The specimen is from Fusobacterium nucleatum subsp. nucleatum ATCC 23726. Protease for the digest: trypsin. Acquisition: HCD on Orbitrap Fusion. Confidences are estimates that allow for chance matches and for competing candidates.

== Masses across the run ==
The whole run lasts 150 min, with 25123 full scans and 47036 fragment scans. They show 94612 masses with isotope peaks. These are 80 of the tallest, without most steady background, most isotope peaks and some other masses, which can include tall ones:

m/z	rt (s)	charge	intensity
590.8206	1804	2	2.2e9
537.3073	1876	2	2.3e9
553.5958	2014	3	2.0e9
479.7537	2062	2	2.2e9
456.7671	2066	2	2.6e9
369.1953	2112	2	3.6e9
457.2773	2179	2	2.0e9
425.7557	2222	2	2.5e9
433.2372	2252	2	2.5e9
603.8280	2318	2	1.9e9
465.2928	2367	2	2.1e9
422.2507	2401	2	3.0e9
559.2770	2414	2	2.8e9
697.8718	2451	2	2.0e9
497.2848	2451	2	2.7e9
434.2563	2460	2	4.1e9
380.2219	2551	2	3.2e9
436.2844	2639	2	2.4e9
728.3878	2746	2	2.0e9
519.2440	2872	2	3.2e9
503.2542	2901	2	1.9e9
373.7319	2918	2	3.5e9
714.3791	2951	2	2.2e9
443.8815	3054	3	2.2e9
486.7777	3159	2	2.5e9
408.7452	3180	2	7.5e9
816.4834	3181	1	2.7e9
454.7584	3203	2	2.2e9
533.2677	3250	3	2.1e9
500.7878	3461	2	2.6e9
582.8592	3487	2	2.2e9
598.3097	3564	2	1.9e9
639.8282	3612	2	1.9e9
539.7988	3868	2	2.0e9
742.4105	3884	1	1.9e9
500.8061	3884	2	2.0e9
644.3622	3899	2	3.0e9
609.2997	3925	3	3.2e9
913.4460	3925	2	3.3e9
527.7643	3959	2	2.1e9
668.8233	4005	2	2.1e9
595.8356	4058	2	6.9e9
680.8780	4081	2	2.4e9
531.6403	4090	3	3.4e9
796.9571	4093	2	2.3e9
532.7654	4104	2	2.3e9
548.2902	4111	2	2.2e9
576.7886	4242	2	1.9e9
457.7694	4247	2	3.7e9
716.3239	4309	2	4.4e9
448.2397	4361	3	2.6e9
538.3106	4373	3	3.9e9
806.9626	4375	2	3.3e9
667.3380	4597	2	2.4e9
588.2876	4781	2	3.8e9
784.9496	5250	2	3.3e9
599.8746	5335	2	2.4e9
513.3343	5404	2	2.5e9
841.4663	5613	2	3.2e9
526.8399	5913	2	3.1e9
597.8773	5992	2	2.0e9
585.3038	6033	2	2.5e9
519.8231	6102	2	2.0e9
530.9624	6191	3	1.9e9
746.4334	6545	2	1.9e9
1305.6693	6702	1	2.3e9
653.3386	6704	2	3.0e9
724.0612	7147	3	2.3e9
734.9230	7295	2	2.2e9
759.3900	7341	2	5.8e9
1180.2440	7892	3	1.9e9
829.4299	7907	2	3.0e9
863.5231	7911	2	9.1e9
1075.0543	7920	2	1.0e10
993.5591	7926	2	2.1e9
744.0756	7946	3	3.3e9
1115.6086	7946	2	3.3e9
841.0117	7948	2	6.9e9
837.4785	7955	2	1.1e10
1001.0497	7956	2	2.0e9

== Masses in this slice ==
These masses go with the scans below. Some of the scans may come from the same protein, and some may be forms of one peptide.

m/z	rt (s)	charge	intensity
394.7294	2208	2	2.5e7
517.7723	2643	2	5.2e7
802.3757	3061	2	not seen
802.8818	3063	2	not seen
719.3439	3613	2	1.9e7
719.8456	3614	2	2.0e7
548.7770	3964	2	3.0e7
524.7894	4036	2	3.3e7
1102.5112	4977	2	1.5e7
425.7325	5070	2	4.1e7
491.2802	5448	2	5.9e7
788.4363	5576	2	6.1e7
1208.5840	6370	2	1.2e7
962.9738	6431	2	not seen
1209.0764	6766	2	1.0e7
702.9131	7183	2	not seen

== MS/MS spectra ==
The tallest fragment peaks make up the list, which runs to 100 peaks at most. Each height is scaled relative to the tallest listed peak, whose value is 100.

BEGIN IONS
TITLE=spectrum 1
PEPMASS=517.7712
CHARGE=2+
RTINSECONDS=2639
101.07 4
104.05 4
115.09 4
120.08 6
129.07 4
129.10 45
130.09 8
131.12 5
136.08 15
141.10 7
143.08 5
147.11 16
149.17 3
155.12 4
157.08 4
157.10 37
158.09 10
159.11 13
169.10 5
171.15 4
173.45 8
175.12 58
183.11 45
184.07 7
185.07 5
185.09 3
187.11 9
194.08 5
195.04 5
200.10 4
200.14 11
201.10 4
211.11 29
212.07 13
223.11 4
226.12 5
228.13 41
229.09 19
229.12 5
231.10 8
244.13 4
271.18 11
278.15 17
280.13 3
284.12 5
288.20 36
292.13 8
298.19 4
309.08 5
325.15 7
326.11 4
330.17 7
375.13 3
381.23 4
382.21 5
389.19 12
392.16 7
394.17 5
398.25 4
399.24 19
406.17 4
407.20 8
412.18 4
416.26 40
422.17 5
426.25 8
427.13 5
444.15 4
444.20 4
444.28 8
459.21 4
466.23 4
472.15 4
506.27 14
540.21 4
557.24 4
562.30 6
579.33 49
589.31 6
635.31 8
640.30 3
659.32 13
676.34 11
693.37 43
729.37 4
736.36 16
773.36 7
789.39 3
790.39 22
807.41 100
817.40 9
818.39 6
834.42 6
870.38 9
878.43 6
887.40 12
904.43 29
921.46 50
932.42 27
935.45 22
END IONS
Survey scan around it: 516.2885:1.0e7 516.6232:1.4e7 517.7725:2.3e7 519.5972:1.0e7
Fragment assignments:
175.12 → y1 +R
288.20 → y2 +L
416.26 → y3 +Q
579.33 → y4 +Y
693.37 → y5 +N
807.41 → y6 +N
921.46 → y7 +N
228.13 → b2 +LN
158.09 → y1-NH3
271.18 → y2-NH3
398.25 → y3-H2O
399.24 → y3-NH3
562.30 → y4-NH3
676.34 → y5-NH3
790.39 → y6-NH3
904.43 → y7-NH3
211.11 → b2-NH3
325.15 → b3-NH3
200.14 → a2
201.10 → internal-NN-CO
229.09 → internal-NN
292.13 → internal-YQ
392.16 → internal-NNY
406.17 → internal-NYQ
101.07 → immonium Q
136.08 → immonium Y
Proposed sequence: LNNNYQLR (very strong, 99%)
Protein: Alpha-2-macroglobulin family protein (HMPREF0397_0223, D5RAI8)
Likely also present: VGAATEVEMK, 2+, precursor 517.76. Ions: y1 147.11, b2 157.10, y2 278.15, y3 407.20, y4 506.27, y5 635.31, y6 736.36, y8 878.43, y9 935.45

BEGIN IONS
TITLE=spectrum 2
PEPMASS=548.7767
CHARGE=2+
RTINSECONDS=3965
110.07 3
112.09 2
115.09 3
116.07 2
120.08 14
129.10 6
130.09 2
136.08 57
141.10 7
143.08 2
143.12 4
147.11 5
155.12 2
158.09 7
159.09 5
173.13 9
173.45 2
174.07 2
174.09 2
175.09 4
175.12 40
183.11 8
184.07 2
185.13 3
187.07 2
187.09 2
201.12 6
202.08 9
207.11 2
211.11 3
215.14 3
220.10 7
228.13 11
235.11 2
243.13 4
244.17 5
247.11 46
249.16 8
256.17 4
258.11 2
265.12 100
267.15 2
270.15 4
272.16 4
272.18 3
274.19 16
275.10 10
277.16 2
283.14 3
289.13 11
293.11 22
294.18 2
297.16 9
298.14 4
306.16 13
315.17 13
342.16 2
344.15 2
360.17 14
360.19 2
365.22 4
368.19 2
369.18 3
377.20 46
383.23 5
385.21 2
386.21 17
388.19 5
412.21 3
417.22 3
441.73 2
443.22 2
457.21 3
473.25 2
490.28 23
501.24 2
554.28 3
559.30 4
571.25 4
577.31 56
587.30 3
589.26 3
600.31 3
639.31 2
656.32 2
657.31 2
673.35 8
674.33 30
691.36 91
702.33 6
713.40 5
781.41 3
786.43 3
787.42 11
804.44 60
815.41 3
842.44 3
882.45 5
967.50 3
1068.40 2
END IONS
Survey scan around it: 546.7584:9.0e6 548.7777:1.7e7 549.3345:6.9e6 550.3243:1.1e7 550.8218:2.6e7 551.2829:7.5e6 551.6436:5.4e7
Fragment assignments:
175.12 → y1 +R
306.16 → y2 +M
377.20 → y3 +A
490.28 → y4 +I
577.31 → y5 +S
691.36 → y6 +N
804.44 → y7 +L
967.50 → y8 +Y
293.11 → b2 +EY
158.09 → y1-NH3
289.13 → y2-NH3
360.17 → y3-NH3
473.25 → y4-NH3
559.30 → y5-H2O
673.35 → y6-H2O
674.33 → y6-NH3
786.43 → y7-H2O
787.42 → y7-NH3
275.10 → b2-H2O
388.19 → b3-H2O
589.26 → b5-H2O
265.12 → a2
173.13 → internal-SI-CO
174.09 → internal-NS-CO
183.11 → internal-SI-H2O
184.07 → internal-NS-H2O
185.13 → internal-IA
201.12 → internal-SI
202.08 → internal-NS
228.13 → internal-LN
249.16 → internal-YL-CO
272.16 → internal-SIA
277.16 → internal-YL
297.16 → internal-LNS-H2O
315.17 → internal-LNS
112.09 → immonium R-NH3
136.08 → immonium Y
Proposed sequence: EYLNSIAMR (very strong, 99%)
Protein: Alpha-2-macroglobulin family protein (HMPREF0397_0223, D5RAI8)

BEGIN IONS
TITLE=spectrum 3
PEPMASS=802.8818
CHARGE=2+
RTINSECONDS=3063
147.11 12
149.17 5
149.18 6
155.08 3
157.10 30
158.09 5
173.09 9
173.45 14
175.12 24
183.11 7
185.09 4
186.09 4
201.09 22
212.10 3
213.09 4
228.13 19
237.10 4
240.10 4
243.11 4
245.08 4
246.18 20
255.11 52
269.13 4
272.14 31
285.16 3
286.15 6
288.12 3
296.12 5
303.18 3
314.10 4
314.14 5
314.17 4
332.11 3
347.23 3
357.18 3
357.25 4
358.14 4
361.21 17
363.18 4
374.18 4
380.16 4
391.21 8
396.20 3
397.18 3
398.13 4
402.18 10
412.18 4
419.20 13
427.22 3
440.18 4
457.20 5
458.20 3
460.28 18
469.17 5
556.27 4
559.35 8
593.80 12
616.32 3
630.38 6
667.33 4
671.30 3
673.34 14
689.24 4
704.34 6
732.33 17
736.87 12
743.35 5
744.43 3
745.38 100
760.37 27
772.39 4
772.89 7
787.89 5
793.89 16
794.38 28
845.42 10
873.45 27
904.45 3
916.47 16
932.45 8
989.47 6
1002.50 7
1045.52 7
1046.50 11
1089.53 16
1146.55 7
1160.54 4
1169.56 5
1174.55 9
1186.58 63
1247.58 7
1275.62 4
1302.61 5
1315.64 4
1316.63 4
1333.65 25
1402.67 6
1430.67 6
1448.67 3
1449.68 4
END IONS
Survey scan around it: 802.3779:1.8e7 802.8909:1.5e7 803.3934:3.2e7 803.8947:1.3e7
Fragment assignments:
147.11 → y1 +K
246.18 → y2 +V
361.21 → y3 +D
460.28 → y4 +V
559.35 → y5 +V
630.38 → y6 +A
744.43 → y7 +N
916.47 → y9 +N[Deamidated]G
1045.52 → y10 +E
1160.54 → y11 +D
1247.58 → y12 +S
157.10 → b2 +GV
228.13 → b3 +A
357.18 → b4 +E
Proposed sequence: GVAESDEN[Deamidated]GNAVVDVK at M+1 (strong, 85%); else something unlisted (very weak, 15%)
Protein: Alpha-2-macroglobulin family protein (HMPREF0397_0223, D5RAI8)

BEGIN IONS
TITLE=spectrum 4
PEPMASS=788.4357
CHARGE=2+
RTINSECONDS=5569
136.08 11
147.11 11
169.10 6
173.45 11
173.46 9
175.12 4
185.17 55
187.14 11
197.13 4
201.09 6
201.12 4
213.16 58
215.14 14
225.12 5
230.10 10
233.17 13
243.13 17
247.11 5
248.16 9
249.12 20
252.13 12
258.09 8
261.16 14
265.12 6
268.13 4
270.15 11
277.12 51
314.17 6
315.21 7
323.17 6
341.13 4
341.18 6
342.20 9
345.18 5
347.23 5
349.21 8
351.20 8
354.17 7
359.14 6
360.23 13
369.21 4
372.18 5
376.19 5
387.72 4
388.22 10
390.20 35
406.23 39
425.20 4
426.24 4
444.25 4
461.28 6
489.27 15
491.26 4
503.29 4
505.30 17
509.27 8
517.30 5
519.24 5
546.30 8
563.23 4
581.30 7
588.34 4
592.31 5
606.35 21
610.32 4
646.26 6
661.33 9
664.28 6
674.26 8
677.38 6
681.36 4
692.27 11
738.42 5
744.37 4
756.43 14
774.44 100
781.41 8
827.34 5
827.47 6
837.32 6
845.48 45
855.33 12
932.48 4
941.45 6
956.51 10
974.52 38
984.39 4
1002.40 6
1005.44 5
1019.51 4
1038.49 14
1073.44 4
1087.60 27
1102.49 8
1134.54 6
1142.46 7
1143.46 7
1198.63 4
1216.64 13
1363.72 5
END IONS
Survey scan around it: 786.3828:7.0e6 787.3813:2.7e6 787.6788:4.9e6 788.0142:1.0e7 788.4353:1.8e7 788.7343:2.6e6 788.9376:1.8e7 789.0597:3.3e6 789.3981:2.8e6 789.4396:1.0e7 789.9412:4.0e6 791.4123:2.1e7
Fragment assignments:
147.11 → y1 +K
248.16 → y2 +T
349.21 → y3 +T
406.23 → y4 +G
505.30 → y5 +V
606.35 → y6 +T
677.38 → y7 +A
774.44 → y8 +P
387.72 → y8(2+)
845.48 → y9 +A
974.52 → y10 +E
1087.60 → y11 +L
1216.64 → y12 +E
1363.72 → y13 +F
213.16 → b2 +VL
360.23 → b3 +F
489.27 → b4 +E
388.22 → y4-H2O
588.34 → y6-H2O
756.43 → y8-H2O
827.47 → y9-H2O
956.51 → y10-H2O
1198.63 → y12-H2O
185.17 → a2
461.28 → a4
169.10 → internal-AP
201.09 → internal-EA
201.12 → internal-TV
225.12 → internal-EL-H2O
233.17 → internal-LF-CO
243.13 → internal-EL
249.12 → internal-FE-CO
252.13 → internal-PAT-H2O
261.16 → internal-LF
270.15 → internal-PAT
277.12 → internal-FE
314.17 → internal-LEA
341.18 → internal-APAT
354.17 → internal-ELE-H2O
369.21 → internal-PATV
372.18 → internal-ELE
390.20 → internal-LFE
426.24 → internal-PATVG
503.29 → internal-LFEL
519.24 → internal-FELE
Proposed sequence: VLFELEAPATVGTTK (very strong, 99%)
Protein: Alpha-2-macroglobulin family protein (HMPREF0397_0223, D5RAI8)
Likely also present: TIGMSALQGTTGLNSGTIDLSGNR, 3+, precursor 788.73. Ions: y1 175.12, b2 215.14, y5 546.30, y6 661.33, y9 932.48, y10 1019.51

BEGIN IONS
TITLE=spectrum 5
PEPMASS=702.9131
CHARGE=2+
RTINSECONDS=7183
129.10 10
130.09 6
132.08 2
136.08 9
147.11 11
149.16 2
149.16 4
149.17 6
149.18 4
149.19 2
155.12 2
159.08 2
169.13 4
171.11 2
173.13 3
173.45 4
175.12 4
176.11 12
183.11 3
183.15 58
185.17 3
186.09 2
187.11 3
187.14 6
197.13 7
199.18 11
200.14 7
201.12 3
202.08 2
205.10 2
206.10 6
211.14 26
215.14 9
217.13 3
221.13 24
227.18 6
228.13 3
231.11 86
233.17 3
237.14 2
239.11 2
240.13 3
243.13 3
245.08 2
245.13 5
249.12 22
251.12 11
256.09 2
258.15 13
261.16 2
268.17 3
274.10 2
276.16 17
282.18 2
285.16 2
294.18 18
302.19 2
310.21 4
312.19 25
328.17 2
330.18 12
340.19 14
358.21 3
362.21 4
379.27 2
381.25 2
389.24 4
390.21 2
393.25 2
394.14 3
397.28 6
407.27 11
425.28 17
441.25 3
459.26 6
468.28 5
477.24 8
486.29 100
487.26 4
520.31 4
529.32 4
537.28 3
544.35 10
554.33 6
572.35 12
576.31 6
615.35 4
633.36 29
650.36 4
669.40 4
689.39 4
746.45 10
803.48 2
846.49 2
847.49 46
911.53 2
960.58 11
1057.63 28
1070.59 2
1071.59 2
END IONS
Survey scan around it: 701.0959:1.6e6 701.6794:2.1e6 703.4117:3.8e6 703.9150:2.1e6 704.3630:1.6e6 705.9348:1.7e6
Fragment assignments:
147.11 → y1 +K
276.16 → y2 +E
389.24 → y3 +I
486.29 → y4 +P
633.36 → y5 +F
746.45 → y6 +L
847.49 → y7 +T
960.58 → y8 +I
1057.63 → y9 +P
529.32 → y9(2+)
249.12 → b2 +FT
129.10 → y1-H2O
130.09 → y1-NH3
258.15 → y2-H2O
468.28 → y4-H2O
615.35 → y5-H2O
520.31 → y9-H2O(2+)
231.11 → b2-H2O
330.18 → b3-H2O
221.13 → a2
169.13 → internal-VP-CO
173.13 → internal-TV-CO
183.11 → internal-TV-H2O
183.15 → internal-PI-CO
187.14 → internal-IT-CO
197.13 → internal-VP
201.12 → internal-TV
211.14 → internal-PI
215.14 → internal-IT
217.13 → internal-FP-CO
233.17 → internal-LF-CO
243.13 → internal-IE
245.13 → internal-FP
261.16 → internal-LF
294.18 → internal-PIT-H2O
310.21 → internal-VPI
312.19 → internal-PIT
340.19 → internal-PIE
358.21 → internal-LFP
362.21 → internal-TLF
425.28 → internal-PITL
459.26 → internal-TLFP
487.26 → internal-FPIE
572.35 → internal-PITLF
669.40 → internal-PITLFP
Proposed sequence: FTVPITLFPIEK (very strong, 99%)
Protein: Alpha-2-macroglobulin family protein (HMPREF0397_0223, D5RAI8)

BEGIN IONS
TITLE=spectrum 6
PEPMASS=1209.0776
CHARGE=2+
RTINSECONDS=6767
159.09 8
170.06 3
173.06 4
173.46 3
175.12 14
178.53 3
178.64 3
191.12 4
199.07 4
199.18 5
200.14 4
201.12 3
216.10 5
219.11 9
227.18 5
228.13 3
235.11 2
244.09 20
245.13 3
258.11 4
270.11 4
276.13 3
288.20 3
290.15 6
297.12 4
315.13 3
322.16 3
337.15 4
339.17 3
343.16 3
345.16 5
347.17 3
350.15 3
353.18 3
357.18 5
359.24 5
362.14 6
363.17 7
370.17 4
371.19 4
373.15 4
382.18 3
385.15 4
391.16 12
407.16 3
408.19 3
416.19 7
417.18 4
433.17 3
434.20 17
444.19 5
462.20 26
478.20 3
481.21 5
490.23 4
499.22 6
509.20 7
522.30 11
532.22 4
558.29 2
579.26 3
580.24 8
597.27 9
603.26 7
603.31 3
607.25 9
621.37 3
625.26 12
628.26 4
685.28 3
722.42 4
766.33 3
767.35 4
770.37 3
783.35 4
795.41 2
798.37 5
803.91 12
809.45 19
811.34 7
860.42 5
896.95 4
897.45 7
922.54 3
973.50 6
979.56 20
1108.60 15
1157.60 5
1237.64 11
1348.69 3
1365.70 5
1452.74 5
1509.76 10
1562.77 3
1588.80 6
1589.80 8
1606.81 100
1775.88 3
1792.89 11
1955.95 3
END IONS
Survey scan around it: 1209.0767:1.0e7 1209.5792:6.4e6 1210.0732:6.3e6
Fragment assignments:
175.12 → y1 +R
288.20 → y2 +I
359.24 → y3 +A
522.30 → y4 +Y
621.37 → y5 +V
722.42 → y6 +T
809.45 → y7 +S
922.54 → y8 +I
979.56 → y9 +G
1108.60 → y10 +E
1237.64 → y11 +E
1365.70 → y12 +Q
1452.74 → y13 +S
1509.76 → y14 +G
1606.81 → y15 +P
803.91 → y15(2+)
1792.89 → y16 +W
896.95 → y16(2+)
1955.95 → y17 +Y
173.06 → b2 +N[Deamidated]G
244.09 → b3 +A
391.16 → b4 +F
462.20 → b5 +A
625.26 → b6 +Y
811.34 → b7 +W
1348.69 → y12-NH3
1588.80 → y15-H2O
1589.80 → y15-NH3
373.15 → b4-H2O
444.19 → b5-H2O
607.25 → b6-H2O
216.10 → a3
363.17 → a4
434.20 → a5
597.27 → a6
783.35 → a7
191.12 → internal-AF-CO
201.12 → internal-IS
219.11 → internal-AF
235.11 → internal-AY
258.11 → internal-QE
276.13 → internal-GAF
290.15 → internal-AFA
322.16 → internal-YW-CO
347.17 → internal-GAFA
350.15 → internal-YW
370.17 → internal-PGSQ
382.18 → internal-FAY
499.22 → internal-PGSQE
628.26 → internal-PGSQEE
159.09 → immonium W
897.45 → y16(2+) M+1
Proposed sequence: N[Deamidated]GAFAYWPGSQEEGISTVYAIR (very strong, 99%)
Protein: Alpha-2-macroglobulin family protein (HMPREF0397_0223, D5RAI8)

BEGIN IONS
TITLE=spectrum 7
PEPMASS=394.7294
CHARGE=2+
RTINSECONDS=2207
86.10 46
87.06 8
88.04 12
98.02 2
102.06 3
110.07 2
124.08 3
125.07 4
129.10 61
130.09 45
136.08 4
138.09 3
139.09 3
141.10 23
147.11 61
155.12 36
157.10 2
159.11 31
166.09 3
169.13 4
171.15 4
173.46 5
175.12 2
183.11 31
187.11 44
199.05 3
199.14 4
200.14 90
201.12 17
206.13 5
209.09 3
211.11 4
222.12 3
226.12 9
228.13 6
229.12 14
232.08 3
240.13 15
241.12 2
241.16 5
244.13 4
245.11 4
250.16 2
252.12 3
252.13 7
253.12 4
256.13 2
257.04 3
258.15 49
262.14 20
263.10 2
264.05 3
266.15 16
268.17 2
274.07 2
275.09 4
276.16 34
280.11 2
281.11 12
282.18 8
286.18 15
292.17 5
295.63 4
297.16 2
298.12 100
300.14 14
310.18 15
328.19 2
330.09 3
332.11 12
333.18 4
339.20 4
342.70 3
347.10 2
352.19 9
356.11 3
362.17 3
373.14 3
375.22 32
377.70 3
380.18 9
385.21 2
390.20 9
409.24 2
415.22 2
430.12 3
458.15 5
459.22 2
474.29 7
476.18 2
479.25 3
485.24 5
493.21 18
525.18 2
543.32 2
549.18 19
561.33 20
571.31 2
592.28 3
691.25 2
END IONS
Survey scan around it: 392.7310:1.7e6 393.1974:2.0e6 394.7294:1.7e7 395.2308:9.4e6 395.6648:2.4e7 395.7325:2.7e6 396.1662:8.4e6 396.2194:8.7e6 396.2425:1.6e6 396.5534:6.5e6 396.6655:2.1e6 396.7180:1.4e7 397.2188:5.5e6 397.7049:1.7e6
Fragment assignments:
147.11 → y1 +K
276.16 → y2 +E
375.22 → y3 +V
474.29 → y4 +V
561.33 → y5 +S
228.13 → b2 +NI
129.10 → y1-H2O
130.09 → y1-NH3
258.15 → y2-H2O
543.32 → y5-H2O
211.11 → b2-NH3
297.16 → b3-H2O
87.06 → a1
200.14 → a2
268.17 → internal-SVV-H2O
286.18 → internal-SVV
310.18 → internal-VVE-H2O
328.19 → internal-VVE
415.22 → internal-SVVE
86.10 → immonium L/I
102.06 → immonium E
Proposed sequence: NISVVEK (strong, 85%); else something unlisted (very weak, 15%)
Protein: Alpha-2-macroglobulin family protein (HMPREF0397_0223, D5RAI8)

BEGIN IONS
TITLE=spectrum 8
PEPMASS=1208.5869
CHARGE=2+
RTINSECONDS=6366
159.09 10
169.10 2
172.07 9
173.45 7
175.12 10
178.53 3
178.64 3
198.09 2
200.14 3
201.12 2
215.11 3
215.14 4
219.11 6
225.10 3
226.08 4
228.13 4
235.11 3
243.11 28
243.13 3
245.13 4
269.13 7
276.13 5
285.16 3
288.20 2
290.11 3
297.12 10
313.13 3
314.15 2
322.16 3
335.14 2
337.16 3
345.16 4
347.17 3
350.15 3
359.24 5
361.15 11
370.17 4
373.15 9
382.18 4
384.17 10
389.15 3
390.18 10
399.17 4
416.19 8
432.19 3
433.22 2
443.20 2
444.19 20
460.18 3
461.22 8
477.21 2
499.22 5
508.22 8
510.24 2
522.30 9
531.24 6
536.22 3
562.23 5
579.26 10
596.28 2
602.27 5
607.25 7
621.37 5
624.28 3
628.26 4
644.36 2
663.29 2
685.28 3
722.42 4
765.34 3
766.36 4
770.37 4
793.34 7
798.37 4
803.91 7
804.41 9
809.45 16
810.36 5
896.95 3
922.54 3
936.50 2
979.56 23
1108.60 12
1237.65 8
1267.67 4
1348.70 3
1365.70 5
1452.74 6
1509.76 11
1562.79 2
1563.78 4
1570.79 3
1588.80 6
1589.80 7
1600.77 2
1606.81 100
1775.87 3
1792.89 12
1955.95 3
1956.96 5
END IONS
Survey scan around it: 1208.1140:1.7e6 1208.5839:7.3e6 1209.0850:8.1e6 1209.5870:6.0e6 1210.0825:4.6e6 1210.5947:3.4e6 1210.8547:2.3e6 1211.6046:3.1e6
Against scan 6, this peptide measures about 0.98 Da lighter. Shared peaks include scan 6's y12, y13, y14, y15, y15(2+), y16, y16(2+) and y17. Moved by the same mass: that scan's b2 to 172.07, b3 to 243.11, b4 to 390.18, b5 to 461.22, b6 to 624.28.
Fragment assignments:
175.12 → y1 +R
288.20 → y2 +I
359.24 → y3 +A
522.30 → y4 +Y
621.37 → y5 +V
722.42 → y6 +T
809.45 → y7 +S
922.54 → y8 +I
979.56 → y9 +G
1108.60 → y10 +E
1237.65 → y11 +E
1365.70 → y12 +Q
1452.74 → y13 +S
1509.76 → y14 +G
1606.81 → y15 +P
803.91 → y15(2+)
1792.89 → y16 +W
896.95 → y16(2+)
1955.95 → y17 +Y
172.07 → b2 +NG
243.11 → b3 +A
390.18 → b4 +F
461.22 → b5 +A
624.28 → b6 +Y
810.36 → b7 +W
1588.80 → y15-H2O
1775.87 → y16-NH3
225.10 → b3-H2O
226.08 → b3-NH3
373.15 → b4-NH3
443.20 → b5-H2O
444.19 → b5-NH3
607.25 → b6-NH3
793.34 → b7-NH3
215.11 → a3
433.22 → a5
596.28 → a6
201.12 → internal-IS
219.11 → internal-AF
235.11 → internal-AY
276.13 → internal-GAF
322.16 → internal-YW-CO
347.17 → internal-GAFA
350.15 → internal-YW
370.17 → internal-PGSQ
382.18 → internal-FAY
499.22 → internal-PGSQE
628.26 → internal-PGSQEE
159.09 → immonium W
804.41 → y15(2+) M+1
1589.80 → y15-H2O M+1
1956.96 → y17 M+1
Proposed sequence: NGAFAYWPGSQEEGISTVYAIR (very strong, 99%)
Protein: Alpha-2-macroglobulin family protein (HMPREF0397_0223, D5RAI8)

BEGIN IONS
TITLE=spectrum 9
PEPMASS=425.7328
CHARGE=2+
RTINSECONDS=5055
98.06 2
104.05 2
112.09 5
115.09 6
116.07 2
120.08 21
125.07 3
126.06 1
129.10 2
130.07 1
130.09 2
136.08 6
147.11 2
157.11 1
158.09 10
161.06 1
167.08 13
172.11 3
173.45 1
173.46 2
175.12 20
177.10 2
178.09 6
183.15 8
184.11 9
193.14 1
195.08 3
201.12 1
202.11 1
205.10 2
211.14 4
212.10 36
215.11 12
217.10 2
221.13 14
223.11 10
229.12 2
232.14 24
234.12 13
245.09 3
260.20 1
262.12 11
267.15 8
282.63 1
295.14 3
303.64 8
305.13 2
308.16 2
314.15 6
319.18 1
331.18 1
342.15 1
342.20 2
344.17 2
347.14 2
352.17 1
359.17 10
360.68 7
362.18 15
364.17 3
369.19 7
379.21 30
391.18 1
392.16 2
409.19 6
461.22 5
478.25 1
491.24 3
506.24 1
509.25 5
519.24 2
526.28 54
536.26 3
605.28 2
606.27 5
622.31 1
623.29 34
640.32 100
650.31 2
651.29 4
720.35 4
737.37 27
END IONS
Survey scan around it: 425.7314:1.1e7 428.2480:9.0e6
Fragment assignments:
175.12 → y1 +R
232.14 → y2 +G
379.21 → y3 +F
526.28 → y4 +F
640.32 → y5 +N
737.37 → y6 +P
369.19 → y6(2+)
211.14 → b2 +LP
157.11 → y1-H2O
158.09 → y1-NH3
215.11 → y2-NH3
362.18 → y3-NH3
509.25 → y4-NH3
623.29 → y5-NH3
720.35 → y6-NH3
360.68 → y6-NH3(2+)
308.16 → b3-NH3
183.15 → a2
177.10 → internal-FG-CO
184.11 → internal-PN-CO
205.10 → internal-FG
212.10 → internal-PN
234.12 → internal-NF-CO
262.12 → internal-NF
267.15 → internal-FF-CO
295.14 → internal-FF
352.17 → internal-FFG
359.17 → internal-PNF
409.19 → internal-NFF
506.24 → internal-PNFF
112.09 → immonium R-NH3
120.08 → immonium F
Proposed sequence: LPNFFGR (very strong, 99%)
Protein: Alpha-2-macroglobulin family protein (HMPREF0397_0223, D5RAI8)

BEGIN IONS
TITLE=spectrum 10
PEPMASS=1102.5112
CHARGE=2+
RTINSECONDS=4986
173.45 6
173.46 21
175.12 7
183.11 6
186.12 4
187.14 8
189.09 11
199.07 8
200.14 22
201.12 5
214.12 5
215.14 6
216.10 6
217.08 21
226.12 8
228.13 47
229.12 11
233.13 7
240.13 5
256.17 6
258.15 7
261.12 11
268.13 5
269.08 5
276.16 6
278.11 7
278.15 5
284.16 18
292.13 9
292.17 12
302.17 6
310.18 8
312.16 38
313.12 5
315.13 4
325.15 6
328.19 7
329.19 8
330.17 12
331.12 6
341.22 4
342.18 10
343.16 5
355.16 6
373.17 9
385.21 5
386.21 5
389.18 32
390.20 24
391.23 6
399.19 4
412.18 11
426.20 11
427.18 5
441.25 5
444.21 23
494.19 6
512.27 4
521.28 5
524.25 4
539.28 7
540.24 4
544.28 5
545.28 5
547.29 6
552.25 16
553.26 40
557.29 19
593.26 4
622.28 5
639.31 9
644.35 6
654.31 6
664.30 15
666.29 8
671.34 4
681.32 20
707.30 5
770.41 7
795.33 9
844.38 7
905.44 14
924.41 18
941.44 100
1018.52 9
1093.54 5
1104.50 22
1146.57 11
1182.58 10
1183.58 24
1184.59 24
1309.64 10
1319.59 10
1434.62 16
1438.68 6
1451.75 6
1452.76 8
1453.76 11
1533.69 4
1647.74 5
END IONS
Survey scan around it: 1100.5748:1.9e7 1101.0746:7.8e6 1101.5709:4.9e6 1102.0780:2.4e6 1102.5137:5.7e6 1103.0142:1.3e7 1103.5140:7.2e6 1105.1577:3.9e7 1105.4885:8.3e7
Fragment assignments:
276.16 → y2 +EK
390.20 → y3 +N
553.26 → y4 +Y
681.32 → y5 +Q
844.38 → y6 +Y
941.44 → y7 +P
1104.50 → y8 +Y
1319.59 → y10 +TN
1434.62 → y11 +D
1533.69 → y12 +V
1647.74 → y13 +N
217.08 → b2 +DT
330.17 → b3 +I
444.21 → b4 +N
557.29 → b5 +L
671.34 → b6 +N
770.41 → b7 +V
258.15 → y2-H2O
373.17 → y3-NH3
664.30 → y5-NH3
924.41 → y7-NH3
199.07 → b2-H2O
312.16 → b3-H2O
426.20 → b4-H2O
427.18 → b4-NH3
539.28 → b5-H2O
654.31 → b6-NH3
189.09 → a2
302.17 → a3
186.12 → internal-NV-CO
187.14 → internal-TI-CO
200.14 → internal-IN-CO
214.12 → internal-NV
215.14 → internal-TI
216.10 → internal-TN
228.13 → internal-IN
233.13 → internal-YP-CO
261.12 → internal-YP
278.11 → internal-NY
292.13 → internal-YQ
313.12 → internal-DTN-H2O
331.12 → internal-DTN
341.22 → internal-INL
342.18 → internal-NLN
389.18 → internal-PYQ
441.25 → internal-NLNV
494.19 → internal-DTNY
552.25 → internal-YPYQ
666.29 → internal-PYQYN
795.33 → internal-PYQYNE
Proposed sequence: DTINLNVDTNYPYQYNEK (very strong, 99%)
Protein: Alpha-2-macroglobulin family protein (HMPREF0397_0223, D5RAI8)

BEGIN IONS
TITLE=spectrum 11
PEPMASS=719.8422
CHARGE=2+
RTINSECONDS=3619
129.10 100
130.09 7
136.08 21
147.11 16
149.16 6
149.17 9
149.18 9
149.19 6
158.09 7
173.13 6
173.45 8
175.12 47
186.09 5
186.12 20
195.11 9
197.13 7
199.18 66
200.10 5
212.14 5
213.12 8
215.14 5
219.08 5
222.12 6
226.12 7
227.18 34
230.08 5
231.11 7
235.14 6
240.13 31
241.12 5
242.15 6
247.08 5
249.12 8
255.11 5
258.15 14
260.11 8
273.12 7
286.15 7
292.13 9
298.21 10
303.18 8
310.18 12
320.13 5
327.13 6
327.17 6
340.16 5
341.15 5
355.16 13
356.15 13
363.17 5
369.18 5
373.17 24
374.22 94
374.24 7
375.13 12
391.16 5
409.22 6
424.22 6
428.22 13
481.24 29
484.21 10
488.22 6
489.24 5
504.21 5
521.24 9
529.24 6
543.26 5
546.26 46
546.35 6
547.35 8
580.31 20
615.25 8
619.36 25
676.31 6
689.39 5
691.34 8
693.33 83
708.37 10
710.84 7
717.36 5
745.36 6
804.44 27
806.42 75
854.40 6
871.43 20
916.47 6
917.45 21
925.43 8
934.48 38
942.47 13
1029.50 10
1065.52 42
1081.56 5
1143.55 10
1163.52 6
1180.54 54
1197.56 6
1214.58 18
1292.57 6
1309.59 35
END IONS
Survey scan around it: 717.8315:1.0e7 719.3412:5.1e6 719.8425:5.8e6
Fragment assignments:
175.12 → y1 +R
303.18 → y2 +Q
374.22 → y3 +A
489.24 → y4 +D
546.26 → y5 +G
693.33 → y6 +F
806.42 → y7 +L
934.48 → y8 +Q
1065.52 → y9 +M
1180.54 → y10 +D
1309.59 → y11 +E
258.15 → b2 +KE
373.17 → b3 +D
504.21 → b4 +M
745.36 → b6 +QL
158.09 → y1-NH3
286.15 → y2-NH3
529.24 → y5-NH3
676.31 → y6-NH3
916.47 → y8-H2O
917.45 → y8-NH3
1163.52 → y10-NH3
1292.57 → y11-NH3
240.13 → b2-H2O
241.12 → b2-NH3
355.16 → b3-H2O
356.15 → b3-NH3
615.25 → b5-NH3
717.36 → a6
710.84 → parent-NH3(2+)
200.10 → internal-AQ
219.08 → internal-DM-CO
242.15 → internal-QL
247.08 → internal-DM
260.11 → internal-MQ
320.13 → internal-FGD
375.13 → internal-DMQ
391.16 → internal-FGDA
488.22 → internal-DMQL
Proposed sequence: KEDMQLFGDAQR at M+1 (very strong, 99%)
Protein: Alpha-2-macroglobulin family protein (HMPREF0397_0223, D5RAI8)

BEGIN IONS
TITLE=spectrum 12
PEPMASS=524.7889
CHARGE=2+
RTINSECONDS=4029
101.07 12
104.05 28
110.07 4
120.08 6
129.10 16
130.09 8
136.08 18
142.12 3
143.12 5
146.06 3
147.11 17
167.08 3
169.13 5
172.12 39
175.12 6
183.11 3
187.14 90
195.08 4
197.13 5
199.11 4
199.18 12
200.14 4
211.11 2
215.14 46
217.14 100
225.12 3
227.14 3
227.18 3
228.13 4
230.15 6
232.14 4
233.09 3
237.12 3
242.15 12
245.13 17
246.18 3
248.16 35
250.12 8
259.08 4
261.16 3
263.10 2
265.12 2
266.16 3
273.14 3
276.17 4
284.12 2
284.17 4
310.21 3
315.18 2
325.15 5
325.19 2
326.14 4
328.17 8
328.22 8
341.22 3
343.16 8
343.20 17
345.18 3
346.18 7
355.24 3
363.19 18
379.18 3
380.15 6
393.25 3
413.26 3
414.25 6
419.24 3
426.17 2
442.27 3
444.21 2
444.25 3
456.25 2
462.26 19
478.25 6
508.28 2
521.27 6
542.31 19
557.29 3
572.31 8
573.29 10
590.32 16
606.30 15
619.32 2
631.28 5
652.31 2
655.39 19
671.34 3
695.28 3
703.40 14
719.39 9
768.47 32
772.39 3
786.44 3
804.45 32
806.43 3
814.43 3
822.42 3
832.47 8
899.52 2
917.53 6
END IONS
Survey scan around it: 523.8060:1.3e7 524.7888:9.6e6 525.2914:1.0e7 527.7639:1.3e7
Fragment assignments:
147.11 → y1 +K
248.16 → y2 +T
363.19 → y3 +D
462.26 → y4 +V
590.32 → y5 +Q
703.40 → y6 +L
804.45 → y7 +T
917.53 → y8 +L
245.13 → b2 +ML
346.18 → b3 +T
129.10 → y1-H2O
130.09 → y1-NH3
230.15 → y2-H2O
345.18 → y3-H2O
444.25 → y4-H2O
572.31 → y5-H2O
573.29 → y5-NH3
343.20 → y6-H2O(2+)
786.44 → y7-H2O
899.52 → y8-H2O
328.17 → b3-H2O
217.14 → a2
341.22 → internal-LQV
343.16 → internal-QVD
442.27 → internal-TLQV
444.21 → internal-QVDT
456.25 → internal-LQVD
101.07 → immonium Q
104.05 → immonium M
Proposed sequence: MLTLQVDTK (very strong, 99%)
Protein: Alpha-2-macroglobulin family protein (HMPREF0397_0223, D5RAI8)
Likely also present: TILIQVM[Oxidation]GR, 2+, precursor 523.80. Ions: y1 175.12, b2 215.14, y2 232.14, b3 328.22, y3 379.18, y4 478.25, y5 606.30, y6 719.39, y7 832.47

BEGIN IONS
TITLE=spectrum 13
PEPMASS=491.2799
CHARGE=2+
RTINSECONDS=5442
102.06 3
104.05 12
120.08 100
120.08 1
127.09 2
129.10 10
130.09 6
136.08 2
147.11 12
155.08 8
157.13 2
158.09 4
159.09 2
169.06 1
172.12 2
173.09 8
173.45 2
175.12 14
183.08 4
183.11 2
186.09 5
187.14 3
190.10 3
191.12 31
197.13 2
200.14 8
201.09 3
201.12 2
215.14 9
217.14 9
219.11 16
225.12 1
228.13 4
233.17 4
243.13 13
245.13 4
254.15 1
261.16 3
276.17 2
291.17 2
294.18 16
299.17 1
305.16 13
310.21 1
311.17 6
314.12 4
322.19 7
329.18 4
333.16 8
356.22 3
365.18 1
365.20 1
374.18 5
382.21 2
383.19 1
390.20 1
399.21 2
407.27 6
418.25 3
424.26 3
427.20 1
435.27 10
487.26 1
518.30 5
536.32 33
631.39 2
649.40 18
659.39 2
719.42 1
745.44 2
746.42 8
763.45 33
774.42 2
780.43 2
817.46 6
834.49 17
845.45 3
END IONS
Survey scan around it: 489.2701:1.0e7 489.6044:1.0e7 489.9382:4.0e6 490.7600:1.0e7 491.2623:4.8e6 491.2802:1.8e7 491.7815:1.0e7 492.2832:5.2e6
Fragment assignments:
175.12 → y1 +R
322.19 → y2 +F
435.27 → y3 +I
536.32 → y4 +T
649.40 → y5 +L
763.45 → y6 +N
834.49 → y7 +A
219.11 → b2 +FA
333.16 → b3 +N
158.09 → y1-NH3
418.25 → y3-NH3
631.39 → y5-H2O
745.44 → y6-H2O
746.42 → y6-NH3
817.46 → y7-NH3
191.12 → a2
305.16 → a3
186.09 → internal-AN
187.14 → internal-LT-CO
197.13 → internal-LT-H2O
200.14 → internal-NL-CO
215.14 → internal-LT
228.13 → internal-NL
233.17 → internal-IF-CO
261.16 → internal-IF
299.17 → internal-ANL
311.17 → internal-NLT-H2O
329.18 → internal-NLT
120.08 → immonium F
Proposed sequence: FANLTIFR (very strong, 99%)
Protein: Alpha-2-macroglobulin family protein (HMPREF0397_0223, D5RAI8)

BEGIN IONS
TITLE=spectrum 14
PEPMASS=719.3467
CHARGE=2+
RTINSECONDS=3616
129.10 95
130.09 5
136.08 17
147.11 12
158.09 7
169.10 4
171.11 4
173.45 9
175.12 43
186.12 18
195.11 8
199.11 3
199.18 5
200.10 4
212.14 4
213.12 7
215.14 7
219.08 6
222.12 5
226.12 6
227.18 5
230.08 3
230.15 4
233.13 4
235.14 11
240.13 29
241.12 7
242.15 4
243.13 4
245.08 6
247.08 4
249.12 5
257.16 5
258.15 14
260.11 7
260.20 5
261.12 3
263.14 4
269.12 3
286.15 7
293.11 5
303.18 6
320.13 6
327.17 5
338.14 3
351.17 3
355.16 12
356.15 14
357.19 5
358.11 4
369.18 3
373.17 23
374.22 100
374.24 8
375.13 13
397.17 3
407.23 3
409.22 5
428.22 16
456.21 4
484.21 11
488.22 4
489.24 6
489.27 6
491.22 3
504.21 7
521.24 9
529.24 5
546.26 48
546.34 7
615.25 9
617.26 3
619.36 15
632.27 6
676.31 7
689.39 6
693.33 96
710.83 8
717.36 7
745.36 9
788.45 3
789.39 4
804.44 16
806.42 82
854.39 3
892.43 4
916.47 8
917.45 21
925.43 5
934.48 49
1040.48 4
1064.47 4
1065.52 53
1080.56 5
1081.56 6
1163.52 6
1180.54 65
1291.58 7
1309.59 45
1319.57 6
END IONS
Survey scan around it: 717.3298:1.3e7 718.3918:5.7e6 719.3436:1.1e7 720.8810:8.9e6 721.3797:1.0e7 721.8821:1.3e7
Fragment assignments:
175.12 → y1 +R
303.18 → y2 +Q
374.22 → y3 +A
489.24 → y4 +D
546.26 → y5 +G
693.33 → y6 +F
806.42 → y7 +L
934.48 → y8 +Q
1065.52 → y9 +M
1180.54 → y10 +D
1309.59 → y11 +E
258.15 → b2 +KE
373.17 → b3 +D
504.21 → b4 +M
632.27 → b5 +Q
745.36 → b6 +L
892.43 → b7 +F
1064.47 → b9 +GD
158.09 → y1-NH3
286.15 → y2-NH3
357.19 → y3-NH3
529.24 → y5-NH3
676.31 → y6-NH3
789.39 → y7-NH3
916.47 → y8-H2O
917.45 → y8-NH3
1163.52 → y10-NH3
1291.58 → y11-H2O
240.13 → b2-H2O
241.12 → b2-NH3
355.16 → b3-H2O
356.15 → b3-NH3
615.25 → b5-NH3
230.15 → a2
717.36 → a6
710.83 → parent-NH3(2+)
200.10 → internal-AQ
219.08 → internal-DM-CO
242.15 → internal-QL
245.08 → internal-ED
247.08 → internal-DM
260.11 → internal-MQ
320.13 → internal-FGD
375.13 → internal-DMQ
488.22 → internal-DMQL
Proposed sequence: KEDMQLFGDAQR (very strong, 99%)
Protein: Alpha-2-macroglobulin family protein (HMPREF0397_0223, D5RAI8)

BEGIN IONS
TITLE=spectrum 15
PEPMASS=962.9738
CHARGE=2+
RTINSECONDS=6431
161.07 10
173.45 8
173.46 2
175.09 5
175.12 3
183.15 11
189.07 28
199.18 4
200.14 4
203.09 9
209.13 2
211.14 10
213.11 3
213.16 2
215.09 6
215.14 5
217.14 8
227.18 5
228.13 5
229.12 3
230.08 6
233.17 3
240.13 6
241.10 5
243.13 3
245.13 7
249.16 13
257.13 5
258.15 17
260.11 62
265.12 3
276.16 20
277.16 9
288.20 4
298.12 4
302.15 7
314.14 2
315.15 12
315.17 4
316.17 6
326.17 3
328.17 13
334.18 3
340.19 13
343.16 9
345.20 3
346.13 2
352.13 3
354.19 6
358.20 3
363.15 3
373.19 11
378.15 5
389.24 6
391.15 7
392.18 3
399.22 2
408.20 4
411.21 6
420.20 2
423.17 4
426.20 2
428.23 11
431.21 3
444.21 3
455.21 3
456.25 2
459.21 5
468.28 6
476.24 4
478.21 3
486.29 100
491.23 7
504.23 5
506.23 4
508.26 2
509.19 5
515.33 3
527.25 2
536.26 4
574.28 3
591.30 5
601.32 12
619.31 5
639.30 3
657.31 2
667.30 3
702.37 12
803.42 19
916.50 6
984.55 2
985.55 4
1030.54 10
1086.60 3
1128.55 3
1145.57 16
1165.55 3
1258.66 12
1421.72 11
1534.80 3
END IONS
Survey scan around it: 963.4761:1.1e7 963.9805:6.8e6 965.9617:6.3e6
Fragment assignments:
276.16 → y2 +EK
389.24 → y3 +I
486.29 → y4 +P
601.32 → y5 +D
702.37 → y6 +T
803.42 → y7 +T
916.50 → y8 +L
1030.54 → y9 +N
1145.57 → y10 +D
1258.66 → y11 +I
1421.72 → y12 +Y
1534.80 → y13 +L
189.07 → b2 +GM
260.11 → b3 +A
391.15 → b4 +M
504.23 → b5 +L
667.30 → b6 +Y
258.15 → y2-H2O
468.28 → y4-H2O
1128.55 → y10-NH3
161.07 → a2
363.15 → a4
476.24 → a5
639.30 → a6
175.09 → internal-MA-CO
183.15 → internal-PI-CO
200.14 → internal-NL-CO
203.09 → internal-MA
211.14 → internal-PI
215.14 → internal-LT
217.14 → internal-ML-CO
228.13 → internal-NL
229.12 → internal-ID
230.08 → internal-DN
243.13 → internal-IE
245.13 → internal-ML
249.16 → internal-LY-CO
277.16 → internal-LY
314.14 → internal-TDP
316.17 → internal-AML
326.17 → internal-DPI
340.19 → internal-PIE
343.16 → internal-IDN
392.18 → internal-YID
408.20 → internal-MLY
431.21 → internal-LTTD
444.21 → internal-DNLT
455.21 → internal-DPIE
456.25 → internal-IDNL
506.23 → internal-YIDN
Proposed sequence: GMAMLYIDNLTTDPIEK (very strong, 99%)
Protein: Alpha-2-macroglobulin family protein (HMPREF0397_0223, D5RAI8)

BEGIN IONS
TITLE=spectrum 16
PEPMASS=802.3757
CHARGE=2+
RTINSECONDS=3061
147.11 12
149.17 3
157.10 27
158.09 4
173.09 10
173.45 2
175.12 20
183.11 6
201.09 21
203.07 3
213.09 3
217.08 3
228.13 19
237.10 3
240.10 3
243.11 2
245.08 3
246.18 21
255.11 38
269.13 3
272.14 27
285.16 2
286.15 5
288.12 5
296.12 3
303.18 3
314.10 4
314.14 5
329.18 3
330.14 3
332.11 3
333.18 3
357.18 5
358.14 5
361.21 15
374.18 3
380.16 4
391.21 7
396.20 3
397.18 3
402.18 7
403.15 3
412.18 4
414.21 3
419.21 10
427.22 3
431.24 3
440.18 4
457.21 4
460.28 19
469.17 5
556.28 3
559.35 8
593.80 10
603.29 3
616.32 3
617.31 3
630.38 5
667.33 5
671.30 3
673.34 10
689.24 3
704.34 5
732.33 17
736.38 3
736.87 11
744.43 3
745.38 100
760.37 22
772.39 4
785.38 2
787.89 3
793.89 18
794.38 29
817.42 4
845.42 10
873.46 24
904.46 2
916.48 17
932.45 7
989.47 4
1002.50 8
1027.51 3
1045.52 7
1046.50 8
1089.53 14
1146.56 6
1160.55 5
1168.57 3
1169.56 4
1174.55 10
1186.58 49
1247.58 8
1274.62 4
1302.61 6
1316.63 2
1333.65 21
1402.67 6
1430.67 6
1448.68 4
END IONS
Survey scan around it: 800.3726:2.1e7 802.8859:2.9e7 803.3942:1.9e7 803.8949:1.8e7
Fragment assignments:
147.11 → y1 +K
246.18 → y2 +V
361.21 → y3 +D
460.28 → y4 +V
559.35 → y5 +V
630.38 → y6 +A
744.43 → y7 +N
916.48 → y9 +N[Deamidated]G
1045.52 → y10 +E
1160.55 → y11 +D
1247.58 → y12 +S
157.10 → b2 +GV
228.13 → b3 +A
357.18 → b4 +E
1027.51 → y10-H2O
329.18 → a4
Proposed sequence: GVAESDEN[Deamidated]GNAVVDVK (strong, 95%)
Protein: Alpha-2-macroglobulin family protein (HMPREF0397_0223, D5RAI8)

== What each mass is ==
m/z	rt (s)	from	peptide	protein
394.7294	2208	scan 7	NISVVEK	Alpha-2-macroglobulin family protein (D5RAI8)
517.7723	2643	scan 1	LNNNYQLR	Alpha-2-macroglobulin family protein (D5RAI8)
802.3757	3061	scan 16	GVAESDEN[Deamidated]GNAVVDVK	Alpha-2-macroglobulin family protein (D5RAI8)
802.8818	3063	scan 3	GVAESDEN[Deamidated]GNAVVDVK at M+1	Alpha-2-macroglobulin family protein (D5RAI8)
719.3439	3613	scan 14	KEDMQLFGDAQR	Alpha-2-macroglobulin family protein (D5RAI8)
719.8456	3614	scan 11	KEDMQLFGDAQR at M+1	Alpha-2-macroglobulin family protein (D5RAI8)
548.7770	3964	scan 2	EYLNSIAMR	Alpha-2-macroglobulin family protein (D5RAI8)
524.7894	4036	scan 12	MLTLQVDTK	Alpha-2-macroglobulin family protein (D5RAI8)
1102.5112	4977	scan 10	DTINLNVDTNYPYQYNEK	Alpha-2-macroglobulin family protein (D5RAI8)
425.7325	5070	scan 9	LPNFFGR	Alpha-2-macroglobulin family protein (D5RAI8)
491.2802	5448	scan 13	FANLTIFR	Alpha-2-macroglobulin family protein (D5RAI8)
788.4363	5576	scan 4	VLFELEAPATVGTTK	Alpha-2-macroglobulin family protein (D5RAI8)
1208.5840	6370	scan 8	NGAFAYWPGSQEEGISTVYAIR	Alpha-2-macroglobulin family protein (D5RAI8)
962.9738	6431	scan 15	GMAMLYIDNLTTDPIEK	Alpha-2-macroglobulin family protein (D5RAI8)
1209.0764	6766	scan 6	N[Deamidated]GAFAYWPGSQEEGISTVYAIR	Alpha-2-macroglobulin family protein (D5RAI8)
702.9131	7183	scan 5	FTVPITLFPIEK	Alpha-2-macroglobulin family protein (D5RAI8)

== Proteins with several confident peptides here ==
- Scans 1, 2, 3, 4, 5, 6, 7, 8, 9, 10, 11, 12, 13, 14, 15 and 16: 13 peptides of Alpha-2-macroglobulin family protein (HMPREF0397_0223, D5RAI8). These scans cover residues 834-842, 942-984, 1026-1037, 1067-1081, 1095-1112, 1173-1189, 1203-1232, 1254-1262 and 1295-1301 of its 1618 residues.